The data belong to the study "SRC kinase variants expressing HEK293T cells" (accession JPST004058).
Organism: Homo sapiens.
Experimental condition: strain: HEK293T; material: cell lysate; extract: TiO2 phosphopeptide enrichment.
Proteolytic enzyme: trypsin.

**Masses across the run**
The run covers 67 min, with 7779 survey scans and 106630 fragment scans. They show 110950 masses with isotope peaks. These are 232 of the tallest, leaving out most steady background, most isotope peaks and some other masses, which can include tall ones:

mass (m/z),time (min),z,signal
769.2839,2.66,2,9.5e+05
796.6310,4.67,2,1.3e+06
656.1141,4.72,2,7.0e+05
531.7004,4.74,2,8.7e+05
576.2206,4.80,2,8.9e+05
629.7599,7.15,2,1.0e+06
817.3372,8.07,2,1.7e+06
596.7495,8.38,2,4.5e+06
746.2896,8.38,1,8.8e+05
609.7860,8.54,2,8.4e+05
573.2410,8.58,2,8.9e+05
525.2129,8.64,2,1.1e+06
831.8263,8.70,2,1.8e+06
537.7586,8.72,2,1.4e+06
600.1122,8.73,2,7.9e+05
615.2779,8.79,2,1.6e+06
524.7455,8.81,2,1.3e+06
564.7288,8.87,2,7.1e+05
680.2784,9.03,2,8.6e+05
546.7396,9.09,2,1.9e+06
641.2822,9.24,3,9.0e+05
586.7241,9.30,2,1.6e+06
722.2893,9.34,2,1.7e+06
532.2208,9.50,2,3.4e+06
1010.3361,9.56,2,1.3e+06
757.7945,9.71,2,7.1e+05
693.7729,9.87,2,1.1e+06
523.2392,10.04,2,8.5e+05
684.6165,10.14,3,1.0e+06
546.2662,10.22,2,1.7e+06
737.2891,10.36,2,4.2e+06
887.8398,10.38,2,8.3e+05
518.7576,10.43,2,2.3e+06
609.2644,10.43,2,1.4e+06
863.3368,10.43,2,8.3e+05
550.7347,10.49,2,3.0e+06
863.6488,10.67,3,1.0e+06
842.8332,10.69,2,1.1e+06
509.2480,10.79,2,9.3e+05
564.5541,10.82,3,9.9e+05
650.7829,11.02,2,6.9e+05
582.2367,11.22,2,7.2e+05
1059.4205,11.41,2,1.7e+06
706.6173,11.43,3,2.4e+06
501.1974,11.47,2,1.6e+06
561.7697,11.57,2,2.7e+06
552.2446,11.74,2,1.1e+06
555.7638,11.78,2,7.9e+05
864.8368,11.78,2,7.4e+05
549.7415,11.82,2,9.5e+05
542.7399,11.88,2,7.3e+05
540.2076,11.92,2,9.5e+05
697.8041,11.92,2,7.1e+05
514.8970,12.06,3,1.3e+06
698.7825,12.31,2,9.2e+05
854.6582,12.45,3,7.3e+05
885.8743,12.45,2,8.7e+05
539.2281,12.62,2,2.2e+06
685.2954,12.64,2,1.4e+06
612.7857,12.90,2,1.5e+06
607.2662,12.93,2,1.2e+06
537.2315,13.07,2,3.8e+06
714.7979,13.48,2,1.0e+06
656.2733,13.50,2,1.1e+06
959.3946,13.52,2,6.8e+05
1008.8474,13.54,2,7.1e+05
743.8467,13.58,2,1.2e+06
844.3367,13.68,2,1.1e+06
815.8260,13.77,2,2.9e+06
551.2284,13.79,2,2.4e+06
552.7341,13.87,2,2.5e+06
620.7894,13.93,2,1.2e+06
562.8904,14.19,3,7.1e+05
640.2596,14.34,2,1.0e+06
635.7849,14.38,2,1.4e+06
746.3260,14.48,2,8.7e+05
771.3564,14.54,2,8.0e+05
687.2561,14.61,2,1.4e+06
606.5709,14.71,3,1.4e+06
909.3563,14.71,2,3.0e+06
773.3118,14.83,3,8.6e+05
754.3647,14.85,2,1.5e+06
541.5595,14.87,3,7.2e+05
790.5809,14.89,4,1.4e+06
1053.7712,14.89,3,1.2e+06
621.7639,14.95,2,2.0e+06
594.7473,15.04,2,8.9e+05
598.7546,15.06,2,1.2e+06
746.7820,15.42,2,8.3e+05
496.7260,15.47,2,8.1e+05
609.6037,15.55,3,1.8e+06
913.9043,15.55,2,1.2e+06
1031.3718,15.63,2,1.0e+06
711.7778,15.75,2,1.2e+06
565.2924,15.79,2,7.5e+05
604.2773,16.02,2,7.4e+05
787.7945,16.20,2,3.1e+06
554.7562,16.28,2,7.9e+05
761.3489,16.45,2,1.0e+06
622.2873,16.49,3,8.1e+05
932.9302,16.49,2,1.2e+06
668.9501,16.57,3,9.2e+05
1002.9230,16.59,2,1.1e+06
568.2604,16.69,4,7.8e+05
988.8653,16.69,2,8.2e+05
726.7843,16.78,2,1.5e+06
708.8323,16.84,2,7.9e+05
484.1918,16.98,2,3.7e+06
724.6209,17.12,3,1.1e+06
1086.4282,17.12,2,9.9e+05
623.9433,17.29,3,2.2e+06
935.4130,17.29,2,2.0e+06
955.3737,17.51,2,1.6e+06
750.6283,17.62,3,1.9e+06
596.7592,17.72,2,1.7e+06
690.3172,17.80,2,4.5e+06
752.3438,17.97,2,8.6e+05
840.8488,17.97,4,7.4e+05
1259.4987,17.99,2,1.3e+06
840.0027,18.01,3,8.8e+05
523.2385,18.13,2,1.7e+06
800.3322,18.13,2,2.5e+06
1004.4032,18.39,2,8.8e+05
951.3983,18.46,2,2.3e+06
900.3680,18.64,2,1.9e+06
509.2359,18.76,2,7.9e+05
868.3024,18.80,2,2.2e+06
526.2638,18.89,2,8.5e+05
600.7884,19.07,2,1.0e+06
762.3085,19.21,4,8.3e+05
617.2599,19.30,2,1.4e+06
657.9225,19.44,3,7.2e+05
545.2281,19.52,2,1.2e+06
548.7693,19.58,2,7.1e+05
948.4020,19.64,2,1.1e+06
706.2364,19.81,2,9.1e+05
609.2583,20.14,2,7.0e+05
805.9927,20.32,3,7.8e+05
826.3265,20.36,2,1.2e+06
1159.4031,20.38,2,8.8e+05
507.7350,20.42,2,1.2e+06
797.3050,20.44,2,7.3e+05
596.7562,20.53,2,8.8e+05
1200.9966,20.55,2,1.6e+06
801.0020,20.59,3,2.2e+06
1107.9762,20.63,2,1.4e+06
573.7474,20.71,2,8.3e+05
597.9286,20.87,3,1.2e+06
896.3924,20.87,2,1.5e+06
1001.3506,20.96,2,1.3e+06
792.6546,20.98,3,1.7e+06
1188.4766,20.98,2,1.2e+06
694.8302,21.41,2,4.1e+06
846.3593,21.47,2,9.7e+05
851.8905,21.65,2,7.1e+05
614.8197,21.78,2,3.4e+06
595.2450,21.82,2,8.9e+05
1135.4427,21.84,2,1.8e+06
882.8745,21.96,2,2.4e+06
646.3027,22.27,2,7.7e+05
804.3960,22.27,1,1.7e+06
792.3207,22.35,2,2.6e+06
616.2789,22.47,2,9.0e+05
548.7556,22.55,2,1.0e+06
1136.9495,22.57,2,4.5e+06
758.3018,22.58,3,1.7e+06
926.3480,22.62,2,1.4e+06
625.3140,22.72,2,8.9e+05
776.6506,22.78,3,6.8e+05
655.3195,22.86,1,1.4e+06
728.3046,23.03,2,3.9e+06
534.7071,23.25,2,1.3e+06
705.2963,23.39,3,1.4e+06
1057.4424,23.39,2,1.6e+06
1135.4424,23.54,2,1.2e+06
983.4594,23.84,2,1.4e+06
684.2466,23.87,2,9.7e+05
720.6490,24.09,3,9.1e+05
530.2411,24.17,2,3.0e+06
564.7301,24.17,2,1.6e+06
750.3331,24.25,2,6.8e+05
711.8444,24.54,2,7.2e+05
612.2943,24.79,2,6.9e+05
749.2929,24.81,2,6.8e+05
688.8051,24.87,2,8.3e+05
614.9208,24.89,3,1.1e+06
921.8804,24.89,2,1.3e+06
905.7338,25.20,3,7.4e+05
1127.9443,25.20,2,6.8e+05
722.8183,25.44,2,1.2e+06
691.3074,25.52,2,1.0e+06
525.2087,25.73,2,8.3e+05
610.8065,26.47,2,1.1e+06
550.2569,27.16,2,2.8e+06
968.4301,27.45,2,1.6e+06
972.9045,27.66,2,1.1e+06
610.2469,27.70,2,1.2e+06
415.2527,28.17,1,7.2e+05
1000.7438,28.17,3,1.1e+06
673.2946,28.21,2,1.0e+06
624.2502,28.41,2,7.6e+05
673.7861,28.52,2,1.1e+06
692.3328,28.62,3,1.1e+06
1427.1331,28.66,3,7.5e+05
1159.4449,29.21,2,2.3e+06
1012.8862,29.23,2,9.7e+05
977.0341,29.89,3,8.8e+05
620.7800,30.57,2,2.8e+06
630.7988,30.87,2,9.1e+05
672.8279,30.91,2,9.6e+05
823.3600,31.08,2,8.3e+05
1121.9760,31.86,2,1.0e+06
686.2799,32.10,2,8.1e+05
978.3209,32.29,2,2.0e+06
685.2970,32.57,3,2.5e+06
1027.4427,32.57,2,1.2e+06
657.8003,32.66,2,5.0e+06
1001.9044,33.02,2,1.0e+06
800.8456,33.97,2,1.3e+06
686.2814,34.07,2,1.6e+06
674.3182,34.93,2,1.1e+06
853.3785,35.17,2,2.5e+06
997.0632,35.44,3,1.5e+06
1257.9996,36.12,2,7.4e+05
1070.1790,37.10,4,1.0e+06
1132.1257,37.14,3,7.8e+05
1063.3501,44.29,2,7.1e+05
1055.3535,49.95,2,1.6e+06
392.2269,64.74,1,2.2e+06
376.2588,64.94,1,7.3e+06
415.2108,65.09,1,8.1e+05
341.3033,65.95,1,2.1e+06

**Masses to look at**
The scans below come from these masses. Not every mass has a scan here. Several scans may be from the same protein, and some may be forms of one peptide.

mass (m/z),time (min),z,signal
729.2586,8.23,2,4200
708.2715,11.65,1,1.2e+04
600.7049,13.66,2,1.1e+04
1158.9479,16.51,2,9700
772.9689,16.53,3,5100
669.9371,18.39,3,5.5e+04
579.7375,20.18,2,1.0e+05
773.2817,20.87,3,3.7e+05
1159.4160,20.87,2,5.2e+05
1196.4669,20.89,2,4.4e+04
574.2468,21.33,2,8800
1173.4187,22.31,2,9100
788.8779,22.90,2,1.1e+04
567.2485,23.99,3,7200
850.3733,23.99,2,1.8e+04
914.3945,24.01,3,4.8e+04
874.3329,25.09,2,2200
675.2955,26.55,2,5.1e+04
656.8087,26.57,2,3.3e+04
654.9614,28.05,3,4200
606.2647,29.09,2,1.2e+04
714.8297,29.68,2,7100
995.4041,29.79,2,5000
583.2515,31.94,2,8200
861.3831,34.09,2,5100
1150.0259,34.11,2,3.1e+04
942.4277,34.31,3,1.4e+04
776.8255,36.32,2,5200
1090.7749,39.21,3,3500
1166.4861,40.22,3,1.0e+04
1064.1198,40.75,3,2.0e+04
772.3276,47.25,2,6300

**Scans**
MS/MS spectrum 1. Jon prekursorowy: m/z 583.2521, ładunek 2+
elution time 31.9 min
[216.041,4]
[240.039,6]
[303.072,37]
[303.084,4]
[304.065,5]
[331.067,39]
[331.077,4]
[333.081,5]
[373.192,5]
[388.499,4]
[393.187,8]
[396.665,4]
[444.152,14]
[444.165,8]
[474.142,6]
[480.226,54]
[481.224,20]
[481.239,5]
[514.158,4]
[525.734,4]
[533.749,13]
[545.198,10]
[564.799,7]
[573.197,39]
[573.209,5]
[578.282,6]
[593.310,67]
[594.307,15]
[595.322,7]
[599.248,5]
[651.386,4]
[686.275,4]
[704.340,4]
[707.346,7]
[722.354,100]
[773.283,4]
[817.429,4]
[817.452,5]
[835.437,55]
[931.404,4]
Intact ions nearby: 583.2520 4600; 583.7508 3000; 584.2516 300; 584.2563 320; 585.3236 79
Possible peptides:
1. SY[Phospho]LEISSMR 99%
Matched peaks: 393.187 = y3; 480.226 = y4; 593.310 = y5; 722.354 = y6; 835.437 = y7; 331.067 = b2; 444.152 = b3; 573.197 = b4; 686.275 = b5; 704.340 = y6-H2O; 817.429 = y7-H2O; 303.072 = a2; 599.248 = int(Y[Phospho]LEI); 216.041 = imm. Y(ph)

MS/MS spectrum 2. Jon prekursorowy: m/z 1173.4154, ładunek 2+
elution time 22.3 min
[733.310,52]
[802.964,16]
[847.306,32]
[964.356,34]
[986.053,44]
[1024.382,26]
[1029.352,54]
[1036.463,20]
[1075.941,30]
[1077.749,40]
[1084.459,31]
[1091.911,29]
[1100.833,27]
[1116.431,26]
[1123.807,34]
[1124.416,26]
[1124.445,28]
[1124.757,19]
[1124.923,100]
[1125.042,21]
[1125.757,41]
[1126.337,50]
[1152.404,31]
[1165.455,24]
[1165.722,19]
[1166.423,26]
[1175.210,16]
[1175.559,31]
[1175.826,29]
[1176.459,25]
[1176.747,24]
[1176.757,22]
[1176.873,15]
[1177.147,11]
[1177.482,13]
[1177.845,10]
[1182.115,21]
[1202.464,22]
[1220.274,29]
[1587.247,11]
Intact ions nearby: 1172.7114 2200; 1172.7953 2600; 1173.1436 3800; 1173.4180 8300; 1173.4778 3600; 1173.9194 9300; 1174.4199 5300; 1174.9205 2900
Possible peptides:
1. RIAC[Carbamidomethyl]EEEFS[Phospho]DS[Phospho]EEEGEGGR 60%
Matched peaks: 733.310 = y7; 1029.352 = y9; 1202.464 = b9; 1124.416 = parent-H3PO4^2+

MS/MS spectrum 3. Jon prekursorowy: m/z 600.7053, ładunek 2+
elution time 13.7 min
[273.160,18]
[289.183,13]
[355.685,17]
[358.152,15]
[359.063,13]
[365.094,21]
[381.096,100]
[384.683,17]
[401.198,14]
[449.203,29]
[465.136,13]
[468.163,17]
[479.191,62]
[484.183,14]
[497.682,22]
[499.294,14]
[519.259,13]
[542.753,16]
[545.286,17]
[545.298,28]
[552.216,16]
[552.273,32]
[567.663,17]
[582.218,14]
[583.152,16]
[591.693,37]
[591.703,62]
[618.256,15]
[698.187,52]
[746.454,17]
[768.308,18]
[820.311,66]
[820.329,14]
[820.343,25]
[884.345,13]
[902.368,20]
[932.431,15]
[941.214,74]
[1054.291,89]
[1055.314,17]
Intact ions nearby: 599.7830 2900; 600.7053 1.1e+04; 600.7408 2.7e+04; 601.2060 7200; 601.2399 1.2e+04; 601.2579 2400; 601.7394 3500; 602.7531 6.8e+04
Possible peptides:
1. Y[Phospho]HSDDY[Phospho]IK 99%
Matched peaks: 618.256 = y4; 820.311 = y6; 479.191 = y7^2+; 381.096 = b2; 583.152 = b4; 698.187 = b5; 941.214 = b6; 1054.291 = b7; 591.703 = parent-H2O^2+; 359.063 = int(DY[Phospho])

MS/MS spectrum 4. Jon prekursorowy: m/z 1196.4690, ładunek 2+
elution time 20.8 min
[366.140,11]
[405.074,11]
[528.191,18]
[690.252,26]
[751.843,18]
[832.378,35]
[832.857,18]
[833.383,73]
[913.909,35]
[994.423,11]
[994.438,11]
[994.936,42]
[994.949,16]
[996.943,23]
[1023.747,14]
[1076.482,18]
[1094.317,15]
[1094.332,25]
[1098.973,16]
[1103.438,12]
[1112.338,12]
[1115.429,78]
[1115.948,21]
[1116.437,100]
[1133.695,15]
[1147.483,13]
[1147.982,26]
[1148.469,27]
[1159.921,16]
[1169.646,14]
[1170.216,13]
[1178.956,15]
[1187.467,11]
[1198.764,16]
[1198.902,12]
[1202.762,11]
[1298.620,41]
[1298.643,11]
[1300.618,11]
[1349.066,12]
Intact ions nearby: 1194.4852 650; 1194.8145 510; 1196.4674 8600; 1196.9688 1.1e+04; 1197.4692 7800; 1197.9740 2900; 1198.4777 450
Possible peptides: not identified

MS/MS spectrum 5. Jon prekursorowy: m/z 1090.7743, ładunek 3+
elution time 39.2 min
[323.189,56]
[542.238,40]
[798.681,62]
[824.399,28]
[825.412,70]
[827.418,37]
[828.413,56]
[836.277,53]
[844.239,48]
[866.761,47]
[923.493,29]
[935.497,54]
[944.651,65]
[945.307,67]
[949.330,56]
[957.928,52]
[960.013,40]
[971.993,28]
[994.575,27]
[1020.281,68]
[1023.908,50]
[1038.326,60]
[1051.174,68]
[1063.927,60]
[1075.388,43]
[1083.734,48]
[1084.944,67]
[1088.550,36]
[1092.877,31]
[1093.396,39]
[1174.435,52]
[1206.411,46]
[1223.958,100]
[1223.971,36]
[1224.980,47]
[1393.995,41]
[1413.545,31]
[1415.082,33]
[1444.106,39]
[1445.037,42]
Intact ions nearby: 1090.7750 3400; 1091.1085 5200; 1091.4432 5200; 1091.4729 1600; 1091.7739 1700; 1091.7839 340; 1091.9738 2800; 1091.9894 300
Possible peptides:
1. TDEVPAGGSRSEAEDEDDEDY[Phospho]VPY[Phospho]VPLR 25%
2. TDEVPAGGSRS[Phospho]EAEDEDDEDYVPY[Phospho]VPLR 15%
3. TDEVPAGGS[Phospho]RSEAEDEDDEDYVPY[Phospho]VPLR 15%
The peaks do not settle the modification site.
Matched peaks for the first candidate: 824.399 = y6; 923.493 = y7; 1413.545 = y24^2+; 542.238 = b5; 1174.435 = b21^2+; 1223.958 = b22^2+; 1393.995 = b24^2+

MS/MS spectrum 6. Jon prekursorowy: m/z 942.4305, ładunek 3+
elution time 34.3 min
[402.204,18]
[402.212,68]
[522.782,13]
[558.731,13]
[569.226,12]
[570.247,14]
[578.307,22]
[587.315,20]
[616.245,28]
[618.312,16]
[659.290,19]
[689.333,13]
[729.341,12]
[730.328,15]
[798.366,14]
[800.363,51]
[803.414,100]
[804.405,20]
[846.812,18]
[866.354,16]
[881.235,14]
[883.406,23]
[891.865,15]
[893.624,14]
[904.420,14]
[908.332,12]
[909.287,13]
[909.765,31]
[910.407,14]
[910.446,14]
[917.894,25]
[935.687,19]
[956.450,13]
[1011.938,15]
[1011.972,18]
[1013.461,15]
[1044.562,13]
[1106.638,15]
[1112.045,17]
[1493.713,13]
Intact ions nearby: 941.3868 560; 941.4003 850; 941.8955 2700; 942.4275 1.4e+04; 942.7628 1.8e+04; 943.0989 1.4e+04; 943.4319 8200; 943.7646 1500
Possible peptides:
1. EVEEELATSGGQS[Phospho]PTGEQIPQFQQR 55%
2. EVEEELATSGGQSPT[Phospho]GEQIPQFQQR 30%
The peaks do not settle the modification site.
Matched peaks for the first candidate: 578.307 = y4; 803.414 = y6; 402.212 = y6^2+; 1044.562 = y8; 522.782 = y8^2+; 587.315 = y9^2+; 798.366 = y13^2+; 1013.461 = y18^2+; 616.245 = b5; 729.341 = b6; 800.363 = b7; 689.333 = y5-NH3; 910.407 = y16-H2O^2+; 883.406 = b8-H2O; 909.765 = parent-H3PO4^3+

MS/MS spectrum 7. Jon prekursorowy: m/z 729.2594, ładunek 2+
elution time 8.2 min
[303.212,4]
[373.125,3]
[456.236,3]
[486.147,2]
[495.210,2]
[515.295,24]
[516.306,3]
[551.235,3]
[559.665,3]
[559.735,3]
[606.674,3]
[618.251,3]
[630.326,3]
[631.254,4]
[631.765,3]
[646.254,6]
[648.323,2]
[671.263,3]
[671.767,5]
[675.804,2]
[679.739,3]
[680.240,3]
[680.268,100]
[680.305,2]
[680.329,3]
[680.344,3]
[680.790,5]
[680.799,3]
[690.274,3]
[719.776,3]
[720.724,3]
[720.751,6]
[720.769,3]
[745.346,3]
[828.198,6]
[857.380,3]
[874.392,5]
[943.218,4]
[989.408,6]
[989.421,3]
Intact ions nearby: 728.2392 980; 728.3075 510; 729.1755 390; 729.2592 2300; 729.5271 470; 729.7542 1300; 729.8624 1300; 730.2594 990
Possible peptides:
1. S[Phospho]GDEDEDDPDKR 99%
Matched peaks: 303.212 = y2; 515.295 = y4; 630.326 = y5; 745.346 = y6; 874.392 = y7; 989.421 = y8; 495.210 = y8^2+; 559.735 = y9^2+; 828.198 = b7; 943.218 = b8; 857.380 = y7-NH3; 486.147 = b5-H3PO4; 680.268 = parent-H3PO4^2+; 720.751 = parent-NH3^2+

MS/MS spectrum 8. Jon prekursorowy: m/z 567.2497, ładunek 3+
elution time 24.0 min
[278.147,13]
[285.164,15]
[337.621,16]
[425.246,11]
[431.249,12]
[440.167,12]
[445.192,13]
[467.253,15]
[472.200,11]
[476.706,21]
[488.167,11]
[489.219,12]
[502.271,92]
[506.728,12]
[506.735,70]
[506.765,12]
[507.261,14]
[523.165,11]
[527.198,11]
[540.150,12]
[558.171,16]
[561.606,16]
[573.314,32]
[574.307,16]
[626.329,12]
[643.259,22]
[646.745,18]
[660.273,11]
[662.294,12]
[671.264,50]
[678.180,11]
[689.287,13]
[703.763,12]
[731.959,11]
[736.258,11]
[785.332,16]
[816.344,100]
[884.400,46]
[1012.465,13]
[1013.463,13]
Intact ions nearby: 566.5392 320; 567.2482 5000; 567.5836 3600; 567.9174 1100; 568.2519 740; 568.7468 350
Possible peptides:
1. LDDQESPVY[Phospho]AAQQR 90%
Matched peaks: 502.271 = y4; 573.314 = y5; 816.344 = y6; 1012.465 = y8; 506.735 = y8^2+; 472.200 = b4; 785.332 = b7; 884.400 = b8; 671.264 = b6-NH3; 488.167 = int(DDQE); 1013.463 = y8 isotope

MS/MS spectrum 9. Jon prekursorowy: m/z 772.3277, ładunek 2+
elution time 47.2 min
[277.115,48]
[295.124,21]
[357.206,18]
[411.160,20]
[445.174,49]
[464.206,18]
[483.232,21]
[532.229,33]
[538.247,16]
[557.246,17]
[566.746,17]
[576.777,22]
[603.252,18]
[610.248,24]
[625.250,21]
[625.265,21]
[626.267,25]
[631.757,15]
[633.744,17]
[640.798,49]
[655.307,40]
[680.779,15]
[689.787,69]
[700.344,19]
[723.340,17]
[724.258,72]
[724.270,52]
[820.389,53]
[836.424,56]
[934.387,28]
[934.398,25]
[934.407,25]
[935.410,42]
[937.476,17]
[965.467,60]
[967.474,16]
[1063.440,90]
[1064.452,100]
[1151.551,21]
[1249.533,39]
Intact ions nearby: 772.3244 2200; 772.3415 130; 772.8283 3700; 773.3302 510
Possible peptides:
1. AAS[Phospho]REEPIEWEF 99%
Matched peaks: 295.124 = y2; 610.248 = y4; 723.340 = y5; 820.389 = y6; 724.270 = b6; 411.160 = b7^2+; 934.407 = b8; 1063.440 = b9; 532.229 = b9^2+; 1249.533 = b10; 625.265 = b10^2+; 689.787 = b11^2+; 277.115 = y2-H2O; 836.424 = b8-H3PO4; 965.467 = b9-H3PO4; 483.232 = b9-H3PO4^2+; 1151.551 = b10-H3PO4; 640.798 = b11-H3PO4^2+; 680.779 = b11-H2O^2+; 445.174 = int(EWE); 655.307 = int(PIEWE); 1064.452 = b9 isotope

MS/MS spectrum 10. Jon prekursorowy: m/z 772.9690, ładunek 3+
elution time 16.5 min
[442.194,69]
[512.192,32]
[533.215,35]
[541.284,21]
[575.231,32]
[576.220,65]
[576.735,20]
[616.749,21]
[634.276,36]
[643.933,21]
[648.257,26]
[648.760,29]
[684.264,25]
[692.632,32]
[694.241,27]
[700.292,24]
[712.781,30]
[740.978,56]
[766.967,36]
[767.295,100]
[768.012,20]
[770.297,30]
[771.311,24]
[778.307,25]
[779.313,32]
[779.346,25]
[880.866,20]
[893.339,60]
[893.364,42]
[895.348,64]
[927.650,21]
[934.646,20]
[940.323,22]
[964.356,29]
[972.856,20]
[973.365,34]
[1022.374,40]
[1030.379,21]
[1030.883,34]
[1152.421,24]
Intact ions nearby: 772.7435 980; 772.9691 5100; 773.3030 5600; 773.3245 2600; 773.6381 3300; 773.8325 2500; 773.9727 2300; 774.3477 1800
Possible peptides:
1. GSLDS[Phospho]PGKQDTEEDEEEDEK 95%
Matched peaks: 778.307 = y6; 893.339 = y7; 1022.374 = y8; 576.220 = y9^2+; 684.264 = y11^2+; 972.856 = y16^2+; 1030.379 = y17^2+; 694.241 = b7; 533.215 = b10^2+; 648.257 = b12^2+; 712.781 = b13^2+; 770.297 = b14^2+; 880.866 = y15-NH3^2+; 964.356 = y16-NH3^2+; 442.194 = b5-H3PO4; 575.231 = b11-NH3^2+; 766.967 = parent-H2O^3+; 767.295 = parent-NH3^3+; 648.760 = b12^2+ isotope; 973.365 = y16^2+ isotope; 1030.883 = y17^2+ isotope

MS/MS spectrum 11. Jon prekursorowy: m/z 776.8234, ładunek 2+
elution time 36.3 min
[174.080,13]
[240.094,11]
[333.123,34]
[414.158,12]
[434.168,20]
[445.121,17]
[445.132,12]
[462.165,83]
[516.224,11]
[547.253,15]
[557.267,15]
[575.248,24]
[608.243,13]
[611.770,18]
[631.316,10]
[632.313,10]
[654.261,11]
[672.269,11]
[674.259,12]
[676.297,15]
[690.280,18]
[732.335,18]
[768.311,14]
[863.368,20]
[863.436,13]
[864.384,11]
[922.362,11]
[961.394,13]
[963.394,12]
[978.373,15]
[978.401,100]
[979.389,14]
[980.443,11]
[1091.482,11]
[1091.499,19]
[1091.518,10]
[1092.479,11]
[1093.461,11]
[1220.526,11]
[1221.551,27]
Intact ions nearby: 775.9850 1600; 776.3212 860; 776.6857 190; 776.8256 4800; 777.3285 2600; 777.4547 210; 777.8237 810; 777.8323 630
Possible peptides:
1. SNMEIDMTY[Phospho]QLK 99%
Matched peaks: 732.335 = y5; 863.368 = y6; 978.401 = y7; 1091.482 = y8; 1220.526 = y9; 676.297 = y10^2+; 333.123 = b3; 462.165 = b4; 575.248 = b5; 690.280 = b6; 922.362 = b8; 445.132 = b4-NH3; 672.269 = b6-H2O; 434.168 = a4; 547.253 = a5; 768.311 = parent-NH3^2+; 1092.479 = y8 isotope

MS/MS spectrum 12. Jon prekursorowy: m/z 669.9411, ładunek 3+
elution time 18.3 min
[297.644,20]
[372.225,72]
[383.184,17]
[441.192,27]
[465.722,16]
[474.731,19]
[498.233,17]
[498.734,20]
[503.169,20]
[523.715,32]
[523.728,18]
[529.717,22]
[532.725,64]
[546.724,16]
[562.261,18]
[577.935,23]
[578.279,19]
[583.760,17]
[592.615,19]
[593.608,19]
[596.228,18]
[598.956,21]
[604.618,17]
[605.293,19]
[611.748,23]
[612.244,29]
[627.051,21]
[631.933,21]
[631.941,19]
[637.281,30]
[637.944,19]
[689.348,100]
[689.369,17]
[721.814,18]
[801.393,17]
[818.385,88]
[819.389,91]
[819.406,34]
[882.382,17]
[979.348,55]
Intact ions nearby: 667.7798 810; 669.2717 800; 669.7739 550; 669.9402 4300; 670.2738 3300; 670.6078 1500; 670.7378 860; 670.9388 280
Possible peptides:
1. SRPTS[Phospho]EGS[Phospho]DIESTEPQK 25%
2. S[Phospho]RPTSEGS[Phospho]DIESTEPQK 20%
3. S[Phospho]RPTS[Phospho]EGSDIESTEPQK 20%
4. SRPT[Phospho]SEGS[Phospho]DIESTEPQK 10%
The peaks do not settle the modification site.
Matched peaks for the first candidate: 372.225 = y3; 689.348 = y6; 818.385 = y7; 979.348 = b9-H3PO4; 546.724 = b10-H3PO4^2+; 637.281 = parent-H3PO4^3+; 819.389 = y7 isotope

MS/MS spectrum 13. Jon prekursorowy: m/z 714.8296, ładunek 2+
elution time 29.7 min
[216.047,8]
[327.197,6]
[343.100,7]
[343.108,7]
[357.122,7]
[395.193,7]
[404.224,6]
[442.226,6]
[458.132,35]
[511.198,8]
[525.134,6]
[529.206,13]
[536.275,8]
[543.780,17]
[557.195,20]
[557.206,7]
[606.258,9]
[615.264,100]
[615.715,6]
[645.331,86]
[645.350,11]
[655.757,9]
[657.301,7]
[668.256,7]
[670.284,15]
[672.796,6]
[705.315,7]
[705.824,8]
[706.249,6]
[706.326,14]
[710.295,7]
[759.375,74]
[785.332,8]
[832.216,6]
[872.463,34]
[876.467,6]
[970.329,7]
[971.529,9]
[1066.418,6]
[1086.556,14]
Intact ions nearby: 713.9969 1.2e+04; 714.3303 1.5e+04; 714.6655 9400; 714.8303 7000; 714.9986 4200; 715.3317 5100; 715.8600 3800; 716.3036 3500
Possible peptides:
1. Y[Phospho]VDVLNPSGTQR 99%
Matched peaks: 404.224 = y3; 645.331 = y6; 759.375 = y7; 872.463 = y8; 971.529 = y9; 1086.556 = y10; 543.780 = y10^2+; 343.108 = b2; 458.132 = b3; 557.206 = b4; 670.284 = b5; 529.206 = a4; 705.824 = parent-H2O^2+; 706.326 = parent-NH3^2+

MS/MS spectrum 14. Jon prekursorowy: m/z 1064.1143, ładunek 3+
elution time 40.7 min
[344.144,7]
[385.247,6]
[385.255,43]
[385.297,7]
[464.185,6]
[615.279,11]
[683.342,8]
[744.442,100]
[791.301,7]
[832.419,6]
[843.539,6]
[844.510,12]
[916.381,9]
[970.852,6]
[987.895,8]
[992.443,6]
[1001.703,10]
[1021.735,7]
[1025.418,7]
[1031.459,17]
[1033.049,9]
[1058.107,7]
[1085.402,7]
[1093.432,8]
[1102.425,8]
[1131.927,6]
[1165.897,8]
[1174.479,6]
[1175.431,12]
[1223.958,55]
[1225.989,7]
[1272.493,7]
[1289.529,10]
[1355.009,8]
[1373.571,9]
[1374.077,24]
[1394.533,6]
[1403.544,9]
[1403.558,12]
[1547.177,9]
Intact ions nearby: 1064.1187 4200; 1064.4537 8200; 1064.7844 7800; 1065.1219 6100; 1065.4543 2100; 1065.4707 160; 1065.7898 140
Possible peptides:
1. TDEVPAGGSRSEAEDEDDEDY[Phospho]VPYVPLR 20%
2. TDEVPAGGSRS[Phospho]EAEDEDDEDYVPYVPLR 20%
3. TDEVPAGGS[Phospho]RSEAEDEDDEDYVPYVPLR 20%
The peaks do not settle the modification site.
Matched peaks for the first candidate: 385.255 = y3; 744.442 = y6; 1289.529 = y22^2+; 1373.571 = y24^2+; 1223.958 = b22^2+; 1272.493 = b23^2+; 1403.544 = b25^2+; 1102.425 = y18-NH3^2+; 1165.897 = b21-NH3^2+; 1394.533 = b25-H2O^2+; 1031.459 = parent-H3PO4^3+; 1058.107 = parent-H2O^3+; 344.144 = int(DEV); 1374.077 = y24^2+ isotope

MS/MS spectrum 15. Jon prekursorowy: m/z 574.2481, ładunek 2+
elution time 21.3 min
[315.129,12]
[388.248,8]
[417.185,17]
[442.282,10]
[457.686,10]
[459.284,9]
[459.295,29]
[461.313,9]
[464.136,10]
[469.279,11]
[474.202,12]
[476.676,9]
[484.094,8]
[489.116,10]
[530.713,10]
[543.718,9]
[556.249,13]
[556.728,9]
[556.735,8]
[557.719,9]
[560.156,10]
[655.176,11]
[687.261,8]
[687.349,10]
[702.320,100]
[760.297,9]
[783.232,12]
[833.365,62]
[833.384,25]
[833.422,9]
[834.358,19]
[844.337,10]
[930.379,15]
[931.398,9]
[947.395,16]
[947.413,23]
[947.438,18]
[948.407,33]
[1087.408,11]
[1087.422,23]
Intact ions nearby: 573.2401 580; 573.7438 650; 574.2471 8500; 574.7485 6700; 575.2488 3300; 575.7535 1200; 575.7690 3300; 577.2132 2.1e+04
Possible peptides:
1. AENMY[Phospho]AQIK 99%
Matched peaks: 388.248 = y3; 459.295 = y4; 702.320 = y5; 833.365 = y6; 417.185 = y6^2+; 947.413 = y7; 474.202 = y7^2+; 315.129 = b3; 930.379 = y7-NH3; 489.116 = int(NMY[Phospho]); 560.156 = int(NMY[Phospho]A)

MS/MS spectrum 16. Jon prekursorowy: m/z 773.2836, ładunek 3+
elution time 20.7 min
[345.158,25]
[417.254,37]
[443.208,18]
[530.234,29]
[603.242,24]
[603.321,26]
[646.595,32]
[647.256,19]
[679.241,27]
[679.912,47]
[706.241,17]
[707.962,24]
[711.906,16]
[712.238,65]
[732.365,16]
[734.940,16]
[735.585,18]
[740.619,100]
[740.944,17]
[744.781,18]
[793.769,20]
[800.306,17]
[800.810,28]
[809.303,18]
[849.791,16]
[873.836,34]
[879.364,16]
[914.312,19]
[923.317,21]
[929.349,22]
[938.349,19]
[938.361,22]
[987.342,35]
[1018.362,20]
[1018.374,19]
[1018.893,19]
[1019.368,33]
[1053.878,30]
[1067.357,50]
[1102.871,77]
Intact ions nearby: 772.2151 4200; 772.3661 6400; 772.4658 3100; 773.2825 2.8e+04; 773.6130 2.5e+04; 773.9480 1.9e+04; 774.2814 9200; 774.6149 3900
Possible peptides:
1. IAC[Carbamidomethyl]EEEFS[Phospho]DS[Phospho]EEEGEGGRK 99%
Matched peaks: 417.254 = y4; 603.321 = y6; 732.365 = y7; 793.769 = y13^2+; 987.342 = y16^2+; 1067.357 = y17^2+; 711.906 = y17^3+; 1102.871 = y18^2+; 735.585 = y18^3+; 345.158 = b3; 603.242 = b5; 879.364 = b7; 530.234 = y10-H3PO4^2+; 744.781 = y13-H3PO4^2+; 809.303 = y14-H3PO4^2+; 849.791 = y14-NH3^2+; 873.836 = y15-H3PO4^2+; 914.312 = y15-NH3^2+; 938.349 = y16-H3PO4^2+; 1018.362 = y17-H3PO4^2+; 1053.878 = y18-H3PO4^2+; 740.619 = parent-H3PO4^3+

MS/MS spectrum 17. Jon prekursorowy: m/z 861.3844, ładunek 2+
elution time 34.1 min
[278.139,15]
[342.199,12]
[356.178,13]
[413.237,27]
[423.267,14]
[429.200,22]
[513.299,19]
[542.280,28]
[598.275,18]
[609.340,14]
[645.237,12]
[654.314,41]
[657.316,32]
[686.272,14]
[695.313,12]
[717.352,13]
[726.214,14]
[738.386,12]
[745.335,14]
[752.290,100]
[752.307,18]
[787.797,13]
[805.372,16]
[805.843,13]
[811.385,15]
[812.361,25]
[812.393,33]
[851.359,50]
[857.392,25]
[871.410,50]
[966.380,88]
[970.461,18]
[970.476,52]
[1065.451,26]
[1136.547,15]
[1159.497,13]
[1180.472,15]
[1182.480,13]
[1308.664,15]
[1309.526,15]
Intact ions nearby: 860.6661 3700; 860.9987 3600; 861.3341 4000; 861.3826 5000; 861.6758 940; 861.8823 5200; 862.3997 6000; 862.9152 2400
Possible peptides:
1. LLDAEDVDVPS[Phospho]PDEK 99%
Matched peaks: 752.290 = y6; 851.359 = y7; 966.380 = y8; 1065.451 = y9; 1180.472 = y10; 1309.526 = y11; 342.199 = b3; 413.237 = b4; 542.280 = b5; 657.316 = b6; 871.410 = b8; 970.476 = b9; 654.314 = y6-H3PO4; 1136.547 = b11-H3PO4; 812.393 = parent-H3PO4^2+; 429.200 = int(LDAE)

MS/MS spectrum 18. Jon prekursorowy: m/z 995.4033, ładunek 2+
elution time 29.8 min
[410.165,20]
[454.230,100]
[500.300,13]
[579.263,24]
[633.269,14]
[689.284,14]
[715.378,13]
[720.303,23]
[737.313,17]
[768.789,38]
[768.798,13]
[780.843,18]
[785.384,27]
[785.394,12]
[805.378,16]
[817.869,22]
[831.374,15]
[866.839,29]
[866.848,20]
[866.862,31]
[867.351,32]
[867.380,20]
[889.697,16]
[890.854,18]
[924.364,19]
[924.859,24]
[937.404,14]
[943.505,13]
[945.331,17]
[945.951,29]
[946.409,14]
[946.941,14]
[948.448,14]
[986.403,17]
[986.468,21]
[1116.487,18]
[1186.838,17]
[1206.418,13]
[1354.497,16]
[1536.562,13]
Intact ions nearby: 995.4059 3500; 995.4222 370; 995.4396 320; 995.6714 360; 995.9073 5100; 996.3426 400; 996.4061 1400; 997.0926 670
Possible peptides:
1. AADPVPSFDES[Phospho]SQDTSEK 45%
2. AADPVPSFDESS[Phospho]QDTSEK 30%
3. AADPVPSFDESSQDTS[Phospho]EK 5%
The peaks do not settle the modification site.
Matched peaks for the first candidate: 579.263 = y5; 1536.562 = y13; 768.789 = y13^2+; 866.848 = y15^2+; 924.364 = y16^2+; 454.230 = b5; 785.384 = b8; 817.869 = y15-H3PO4^2+; 946.409 = parent-H3PO4^2+; 986.403 = parent-H2O^2+; 867.351 = y15^2+ isotope; 924.859 = y16^2+ isotope

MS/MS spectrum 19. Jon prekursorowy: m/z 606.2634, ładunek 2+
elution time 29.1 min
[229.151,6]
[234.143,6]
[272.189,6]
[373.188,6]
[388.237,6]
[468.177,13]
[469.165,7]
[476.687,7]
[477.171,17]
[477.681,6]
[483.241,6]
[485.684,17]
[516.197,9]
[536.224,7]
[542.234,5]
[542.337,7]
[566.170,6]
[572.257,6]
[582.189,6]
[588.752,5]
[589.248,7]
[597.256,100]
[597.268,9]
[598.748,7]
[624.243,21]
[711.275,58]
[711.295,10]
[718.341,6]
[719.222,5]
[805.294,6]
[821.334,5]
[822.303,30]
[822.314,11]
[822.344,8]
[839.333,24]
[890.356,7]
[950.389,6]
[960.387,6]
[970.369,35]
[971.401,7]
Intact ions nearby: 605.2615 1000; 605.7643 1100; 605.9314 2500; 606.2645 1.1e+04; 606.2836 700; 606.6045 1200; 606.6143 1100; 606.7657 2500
Possible peptides:
1. QLMQSFY[Phospho]SK 99%
Matched peaks: 234.143 = y2; 477.171 = y3; 624.243 = y4; 711.275 = y5; 839.333 = y6; 970.369 = y7; 485.684 = y7^2+; 542.234 = y8^2+; 373.188 = b3; 821.334 = y6-H2O; 822.303 = y6-NH3; 476.687 = y7-H2O^2+; 483.241 = b4-H2O; 960.387 = b7-H2O; 597.256 = parent-H2O^2+

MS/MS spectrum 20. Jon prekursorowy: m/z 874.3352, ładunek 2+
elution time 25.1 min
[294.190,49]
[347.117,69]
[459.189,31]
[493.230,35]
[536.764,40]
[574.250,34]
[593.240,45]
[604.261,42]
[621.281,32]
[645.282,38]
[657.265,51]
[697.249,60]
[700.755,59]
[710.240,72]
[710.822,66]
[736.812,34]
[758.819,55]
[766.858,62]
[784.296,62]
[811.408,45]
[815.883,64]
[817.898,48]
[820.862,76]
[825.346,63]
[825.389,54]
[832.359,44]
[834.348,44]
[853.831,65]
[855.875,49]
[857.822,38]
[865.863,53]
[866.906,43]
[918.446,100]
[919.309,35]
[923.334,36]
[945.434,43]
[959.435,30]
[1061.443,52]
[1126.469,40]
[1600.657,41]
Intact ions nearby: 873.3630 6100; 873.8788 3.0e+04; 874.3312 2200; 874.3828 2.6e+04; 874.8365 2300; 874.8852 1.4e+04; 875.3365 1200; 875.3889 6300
Possible peptides:
1. YWC[Carbamidomethyl]DAEYDAY[Phospho]RR 60%
Matched peaks: 574.250 = y3; 645.282 = y4; 784.296 = y11-NH3^2+; 825.346 = parent-H3PO4^2+

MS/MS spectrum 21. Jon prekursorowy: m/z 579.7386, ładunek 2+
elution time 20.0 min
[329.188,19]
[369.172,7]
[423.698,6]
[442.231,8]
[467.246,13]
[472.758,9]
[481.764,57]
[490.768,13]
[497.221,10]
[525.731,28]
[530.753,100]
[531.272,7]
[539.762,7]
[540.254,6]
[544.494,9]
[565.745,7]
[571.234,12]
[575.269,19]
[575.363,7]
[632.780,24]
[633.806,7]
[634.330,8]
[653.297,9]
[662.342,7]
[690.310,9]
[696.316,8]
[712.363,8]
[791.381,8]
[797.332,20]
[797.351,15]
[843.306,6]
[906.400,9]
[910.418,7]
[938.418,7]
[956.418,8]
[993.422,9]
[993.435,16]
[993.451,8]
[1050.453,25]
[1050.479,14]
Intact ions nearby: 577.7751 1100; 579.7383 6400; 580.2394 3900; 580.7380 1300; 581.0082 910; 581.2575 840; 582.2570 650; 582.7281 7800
Possible peptides: unidentified

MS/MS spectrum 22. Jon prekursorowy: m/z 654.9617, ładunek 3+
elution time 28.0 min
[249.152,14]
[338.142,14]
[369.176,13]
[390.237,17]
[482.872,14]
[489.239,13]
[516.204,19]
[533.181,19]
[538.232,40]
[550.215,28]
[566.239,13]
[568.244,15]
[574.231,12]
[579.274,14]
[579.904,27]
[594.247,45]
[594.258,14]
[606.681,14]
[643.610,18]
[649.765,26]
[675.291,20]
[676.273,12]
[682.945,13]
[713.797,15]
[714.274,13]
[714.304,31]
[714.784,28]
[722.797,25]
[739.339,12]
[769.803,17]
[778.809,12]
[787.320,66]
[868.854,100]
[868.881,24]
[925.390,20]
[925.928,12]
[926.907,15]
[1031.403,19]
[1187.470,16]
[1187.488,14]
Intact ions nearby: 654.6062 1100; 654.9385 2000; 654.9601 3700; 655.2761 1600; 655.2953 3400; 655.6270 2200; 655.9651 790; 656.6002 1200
Possible peptides:
1. IIYEQEGVY[Phospho]IHSSC[Carbamidomethyl]GK 99%
Matched peaks: 538.232 = y5; 675.291 = y6; 338.142 = y6^2+; 1031.403 = y8; 516.204 = y8^2+; 1187.488 = y10; 594.247 = y10^2+; 722.797 = y12^2+; 787.320 = y13^2+; 868.854 = y14^2+; 925.390 = y15^2+; 390.237 = b3; 649.765 = y11-H2O^2+; 713.797 = y12-H2O^2+; 778.809 = y13-NH3^2+; 550.215 = int(YEQE)

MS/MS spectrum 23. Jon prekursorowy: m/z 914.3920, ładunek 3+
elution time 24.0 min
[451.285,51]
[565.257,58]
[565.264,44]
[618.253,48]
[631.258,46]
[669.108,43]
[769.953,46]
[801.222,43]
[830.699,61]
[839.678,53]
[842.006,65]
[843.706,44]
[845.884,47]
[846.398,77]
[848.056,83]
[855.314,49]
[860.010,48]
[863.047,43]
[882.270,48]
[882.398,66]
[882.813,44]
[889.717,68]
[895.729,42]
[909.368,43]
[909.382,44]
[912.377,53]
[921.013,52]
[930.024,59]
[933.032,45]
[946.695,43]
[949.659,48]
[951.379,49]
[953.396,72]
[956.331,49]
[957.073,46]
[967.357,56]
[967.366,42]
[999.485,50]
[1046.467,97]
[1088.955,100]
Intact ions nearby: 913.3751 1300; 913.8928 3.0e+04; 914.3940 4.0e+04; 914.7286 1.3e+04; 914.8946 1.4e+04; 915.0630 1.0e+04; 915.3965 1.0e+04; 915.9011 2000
Possible peptides:
1. GPPPTDPYGRPPPY[Phospho]DRGDY[Phospho]GPPGR 25%
2. GPPPTDPY[Phospho]GRPPPYDRGDY[Phospho]GPPGR 20%
3. GPPPTDPY[Phospho]GRPPPY[Phospho]DRGDYGPPGR 15%
The peaks do not settle the modification site.
Matched peaks for the first candidate: 1088.955 = y18^2+; 565.264 = b6; 882.398 = b9

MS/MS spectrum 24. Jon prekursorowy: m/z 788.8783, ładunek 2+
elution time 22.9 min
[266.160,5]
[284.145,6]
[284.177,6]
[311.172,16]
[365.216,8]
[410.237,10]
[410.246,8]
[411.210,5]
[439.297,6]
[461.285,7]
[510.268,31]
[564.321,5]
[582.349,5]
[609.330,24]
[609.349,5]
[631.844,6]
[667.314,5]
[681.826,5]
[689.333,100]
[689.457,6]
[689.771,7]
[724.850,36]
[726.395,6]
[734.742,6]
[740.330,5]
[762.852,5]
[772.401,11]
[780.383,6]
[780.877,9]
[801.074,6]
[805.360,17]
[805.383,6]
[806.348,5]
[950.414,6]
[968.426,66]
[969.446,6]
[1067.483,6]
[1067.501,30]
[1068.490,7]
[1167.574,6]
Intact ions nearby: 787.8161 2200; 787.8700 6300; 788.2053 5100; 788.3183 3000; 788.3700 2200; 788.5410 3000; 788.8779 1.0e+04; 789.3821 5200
Possible peptides:
1. GAAPNVVYTY[Phospho]TGKR 90%
Matched peaks: 461.285 = y4; 805.360 = y6; 968.426 = y7; 1067.501 = y8; 689.333 = y11^2+; 724.850 = y12^2+; 510.268 = b6; 609.330 = b7; 772.401 = b8; 950.414 = y7-H2O; 311.172 = int(PNV)

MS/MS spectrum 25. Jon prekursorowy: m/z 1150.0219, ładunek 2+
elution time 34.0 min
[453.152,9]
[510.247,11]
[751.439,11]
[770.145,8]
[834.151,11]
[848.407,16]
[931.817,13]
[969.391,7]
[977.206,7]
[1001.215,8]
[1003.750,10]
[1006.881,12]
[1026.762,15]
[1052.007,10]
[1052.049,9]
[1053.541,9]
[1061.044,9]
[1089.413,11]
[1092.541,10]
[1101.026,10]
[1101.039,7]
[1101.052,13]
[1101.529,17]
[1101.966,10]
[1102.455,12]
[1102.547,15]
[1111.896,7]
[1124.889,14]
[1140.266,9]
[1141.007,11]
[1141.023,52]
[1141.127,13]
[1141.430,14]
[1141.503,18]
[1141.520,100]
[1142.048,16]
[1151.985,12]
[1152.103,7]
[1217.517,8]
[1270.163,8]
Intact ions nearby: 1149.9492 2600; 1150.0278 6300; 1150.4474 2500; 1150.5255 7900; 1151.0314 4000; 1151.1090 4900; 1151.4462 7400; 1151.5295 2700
Possible peptides: unassigned

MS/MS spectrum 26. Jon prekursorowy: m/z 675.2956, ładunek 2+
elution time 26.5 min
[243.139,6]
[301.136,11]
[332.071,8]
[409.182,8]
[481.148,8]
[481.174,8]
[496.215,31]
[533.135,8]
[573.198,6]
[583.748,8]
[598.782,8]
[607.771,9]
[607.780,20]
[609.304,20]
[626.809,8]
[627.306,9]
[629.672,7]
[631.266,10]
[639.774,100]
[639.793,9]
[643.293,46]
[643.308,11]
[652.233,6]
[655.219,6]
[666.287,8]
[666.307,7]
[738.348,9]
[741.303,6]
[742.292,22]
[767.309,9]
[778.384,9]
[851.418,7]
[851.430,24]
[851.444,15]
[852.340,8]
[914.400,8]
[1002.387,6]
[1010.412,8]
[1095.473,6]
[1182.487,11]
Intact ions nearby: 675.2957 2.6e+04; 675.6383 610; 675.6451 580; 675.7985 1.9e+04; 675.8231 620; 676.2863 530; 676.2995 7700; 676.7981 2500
Possible peptides:
1. APSY[Phospho]LEISSM[Oxidation]R 60%
2. APS[Phospho]YLEISSM[Oxidation]R 40%
The peaks do not settle the modification site.
Matched peaks for the first candidate: 409.182 = y3; 496.215 = y4; 609.304 = y5; 738.348 = y6; 851.430 = y7; 639.774 = y10^2+; 607.780 = y10-CH4SO^2+; 631.266 = y10-NH3^2+; 481.148 = b4-H2O; 1010.412 = b9-H2O; 643.293 = parent-CH4SO^2+; 666.287 = parent-H2O^2+; 573.198 = int(SY[Phospho]LE)

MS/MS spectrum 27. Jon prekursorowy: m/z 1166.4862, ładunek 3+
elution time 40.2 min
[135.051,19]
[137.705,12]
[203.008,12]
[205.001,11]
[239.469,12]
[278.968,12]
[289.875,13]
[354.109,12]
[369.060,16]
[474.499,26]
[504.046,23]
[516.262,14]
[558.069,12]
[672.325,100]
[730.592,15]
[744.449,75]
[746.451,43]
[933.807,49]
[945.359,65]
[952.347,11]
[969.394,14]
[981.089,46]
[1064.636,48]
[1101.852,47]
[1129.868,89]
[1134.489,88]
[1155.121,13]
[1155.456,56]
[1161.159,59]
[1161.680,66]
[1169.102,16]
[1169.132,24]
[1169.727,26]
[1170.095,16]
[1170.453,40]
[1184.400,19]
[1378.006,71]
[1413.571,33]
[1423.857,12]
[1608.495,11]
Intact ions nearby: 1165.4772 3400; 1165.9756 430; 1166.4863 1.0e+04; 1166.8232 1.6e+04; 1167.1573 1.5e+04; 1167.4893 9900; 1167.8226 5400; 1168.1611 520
Possible peptides:
1. ARTDEVPAGGSRS[Phospho]EAEDEDDEDY[Phospho]VPYVPLR 30%
2. ARTDEVPAGGS[Phospho]RSEAEDEDDEDY[Phospho]VPYVPLR 25%
The peaks do not settle the modification site.
Matched peaks for the first candidate: 744.449 = y6; 1413.571 = y24^2+; 672.325 = b6; 969.394 = b18^2+

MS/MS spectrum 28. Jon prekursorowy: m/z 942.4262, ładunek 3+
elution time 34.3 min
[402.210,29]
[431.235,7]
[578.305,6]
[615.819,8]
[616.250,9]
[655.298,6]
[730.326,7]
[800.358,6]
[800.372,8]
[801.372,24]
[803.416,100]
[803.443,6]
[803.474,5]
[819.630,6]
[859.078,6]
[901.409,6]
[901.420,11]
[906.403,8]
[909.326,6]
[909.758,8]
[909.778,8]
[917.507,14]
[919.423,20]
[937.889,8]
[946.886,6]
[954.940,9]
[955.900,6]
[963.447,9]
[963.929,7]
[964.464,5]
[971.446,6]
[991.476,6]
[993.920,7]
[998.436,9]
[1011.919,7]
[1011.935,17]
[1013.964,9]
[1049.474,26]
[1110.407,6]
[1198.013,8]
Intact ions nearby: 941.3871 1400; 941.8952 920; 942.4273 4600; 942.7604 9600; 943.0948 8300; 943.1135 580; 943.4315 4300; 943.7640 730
Possible peptides:
1. EVEEELATSGGQS[Phospho]PTGEQIPQFQQR 80%
2. EVEEELATSGGQSPT[Phospho]GEQIPQFQQR 10%
The peaks do not settle the modification site.
Matched peaks for the first candidate: 431.235 = y3; 578.305 = y4; 803.416 = y6; 402.210 = y6^2+; 615.819 = y10^2+; 919.423 = y16^2+; 616.250 = b5; 800.372 = b7; 901.420 = b8; 964.464 = y18-H3PO4^2+; 909.758 = parent-H3PO4^3+

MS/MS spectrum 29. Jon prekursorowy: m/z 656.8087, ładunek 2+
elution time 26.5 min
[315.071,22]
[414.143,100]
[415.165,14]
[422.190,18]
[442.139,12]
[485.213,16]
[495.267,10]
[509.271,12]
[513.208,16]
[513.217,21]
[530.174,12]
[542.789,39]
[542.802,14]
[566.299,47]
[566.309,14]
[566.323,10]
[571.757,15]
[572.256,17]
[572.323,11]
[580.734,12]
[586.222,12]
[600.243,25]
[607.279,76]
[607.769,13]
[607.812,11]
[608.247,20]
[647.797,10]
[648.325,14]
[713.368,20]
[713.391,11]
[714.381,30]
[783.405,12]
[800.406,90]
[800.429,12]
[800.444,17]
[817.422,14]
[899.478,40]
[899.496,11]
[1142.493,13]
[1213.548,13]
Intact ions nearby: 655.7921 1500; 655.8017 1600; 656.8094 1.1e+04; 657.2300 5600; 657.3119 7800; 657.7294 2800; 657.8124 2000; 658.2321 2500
Possible peptides:
1. VAY[Phospho]VSFGPHAGK 99%
Matched peaks: 566.309 = y6; 713.368 = y7; 800.406 = y8; 899.478 = y9; 1142.493 = y10; 571.757 = y10^2+; 1213.548 = y11; 607.279 = y11^2+; 414.143 = b3; 513.208 = b4; 600.243 = b5; 485.213 = a4; 607.812 = parent-H3PO4^2+; 647.797 = parent-H2O^2+; 315.071 = int(AY[Phospho]); 572.256 = y10^2+ isotope

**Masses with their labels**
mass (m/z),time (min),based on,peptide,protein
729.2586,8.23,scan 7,S[Phospho]GDEDEDDPDKR,HDAC1
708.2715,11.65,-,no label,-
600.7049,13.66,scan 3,Y[Phospho]HSDDY[Phospho]IK,HDAC1
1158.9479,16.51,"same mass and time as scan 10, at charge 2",GSLDS[Phospho]PGKQDTEEDEEEDEK,NUDC
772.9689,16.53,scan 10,GSLDS[Phospho]PGKQDTEEDEEEDEK,NUDC
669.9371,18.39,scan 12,SRPTS[Phospho]EGS[Phospho]DIESTEPQK (only a guess),"LARP7, if the peptide is right"
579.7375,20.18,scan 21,no label,-
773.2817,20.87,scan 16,IAC[Carbamidomethyl]EEEFS[Phospho]DS[Phospho]EEEGEGGRK,HDAC1
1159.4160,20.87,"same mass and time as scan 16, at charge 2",IAC[Carbamidomethyl]EEEFS[Phospho]DS[Phospho]EEEGEGGRK,HDAC1
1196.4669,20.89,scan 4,no label,-
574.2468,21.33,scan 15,AENMY[Phospho]AQIK,MACF1
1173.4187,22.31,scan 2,RIAC[Carbamidomethyl]EEEFS[Phospho]DS[Phospho]EEEGEGGR (uncertain),"HDAC1, if the peptide is right"
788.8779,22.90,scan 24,GAAPNVVYTY[Phospho]TGKR,CPSF6
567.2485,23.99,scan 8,LDDQESPVY[Phospho]AAQQR,SIN3A
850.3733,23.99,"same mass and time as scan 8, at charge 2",LDDQESPVY[Phospho]AAQQR,SIN3A
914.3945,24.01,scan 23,GPPPTDPYGRPPPY[Phospho]DRGDY[Phospho]GPPGR (only a guess),"CPSF6, if the peptide is right"
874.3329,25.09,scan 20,YWC[Carbamidomethyl]DAEYDAY[Phospho]RR (uncertain),"SEC16A, if the peptide is right"
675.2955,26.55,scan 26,APSY[Phospho]LEISSM[Oxidation]R (site uncertain),GTF2I
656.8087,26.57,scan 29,VAY[Phospho]VSFGPHAGK,RPL14
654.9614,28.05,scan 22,IIYEQEGVY[Phospho]IHSSC[Carbamidomethyl]GK,TBC1D15
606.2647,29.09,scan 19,QLMQSFY[Phospho]SK,CUX1
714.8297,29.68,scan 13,Y[Phospho]VDVLNPSGTQR,SEC16A
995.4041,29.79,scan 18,AADPVPSFDES[Phospho]SQDTSEK (site uncertain),ATAD5
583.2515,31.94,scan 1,SY[Phospho]LEISSMR,GTF2I
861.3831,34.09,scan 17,LLDAEDVDVPS[Phospho]PDEK,MACF1
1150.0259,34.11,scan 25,no label,-
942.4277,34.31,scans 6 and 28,EVEEELATSGGQS[Phospho]PTGEQIPQFQQR (site uncertain),MACF1
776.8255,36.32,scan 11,SNMEIDMTY[Phospho]QLK,ROCK2
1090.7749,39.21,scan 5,TDEVPAGGSRSEAEDEDDEDY[Phospho]VPY[Phospho]VPLR (only a guess),"DDX41, if the peptide is right"
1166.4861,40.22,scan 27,ARTDEVPAGGSRS[Phospho]EAEDEDDEDY[Phospho]VPYVPLR (only a guess),"DDX41, if the peptide is right"
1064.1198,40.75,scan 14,TDEVPAGGSRSEAEDEDDEDY[Phospho]VPYVPLR (only a guess),"DDX41, if the peptide is right"
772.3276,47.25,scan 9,AAS[Phospho]REEPIEWEF,CUX1

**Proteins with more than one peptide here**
- Scans 1 and 26: 2 peptides of General transcription factor II-I (GTF2I, P78347). These scans cover residues 917-927 of its 998 residues.
- Scans 3, 7 and 16: 3 peptides of Histone deacetylase 1 (HDAC1, Q13547). These scans cover residues 67-74, 393-404 and 414-432 of its 482 residues. Scan 2 may belong here too.
- Scans 6, 15, 17 and 28: 3 peptides of Microtubule-actin cross-linking factor 1, isoforms 1/2/3/4/5 (MACF1, Q9UPN3). These scans cover residues 270-284, 5580-5604 and 5865-5873 of its 7388 residues.
- Scans 9 and 19: 2 peptides of Homeobox protein cut-like 1 (CUX1, P39880). These scans cover residues 487-495 and 1494-1505 of its 1505 residues.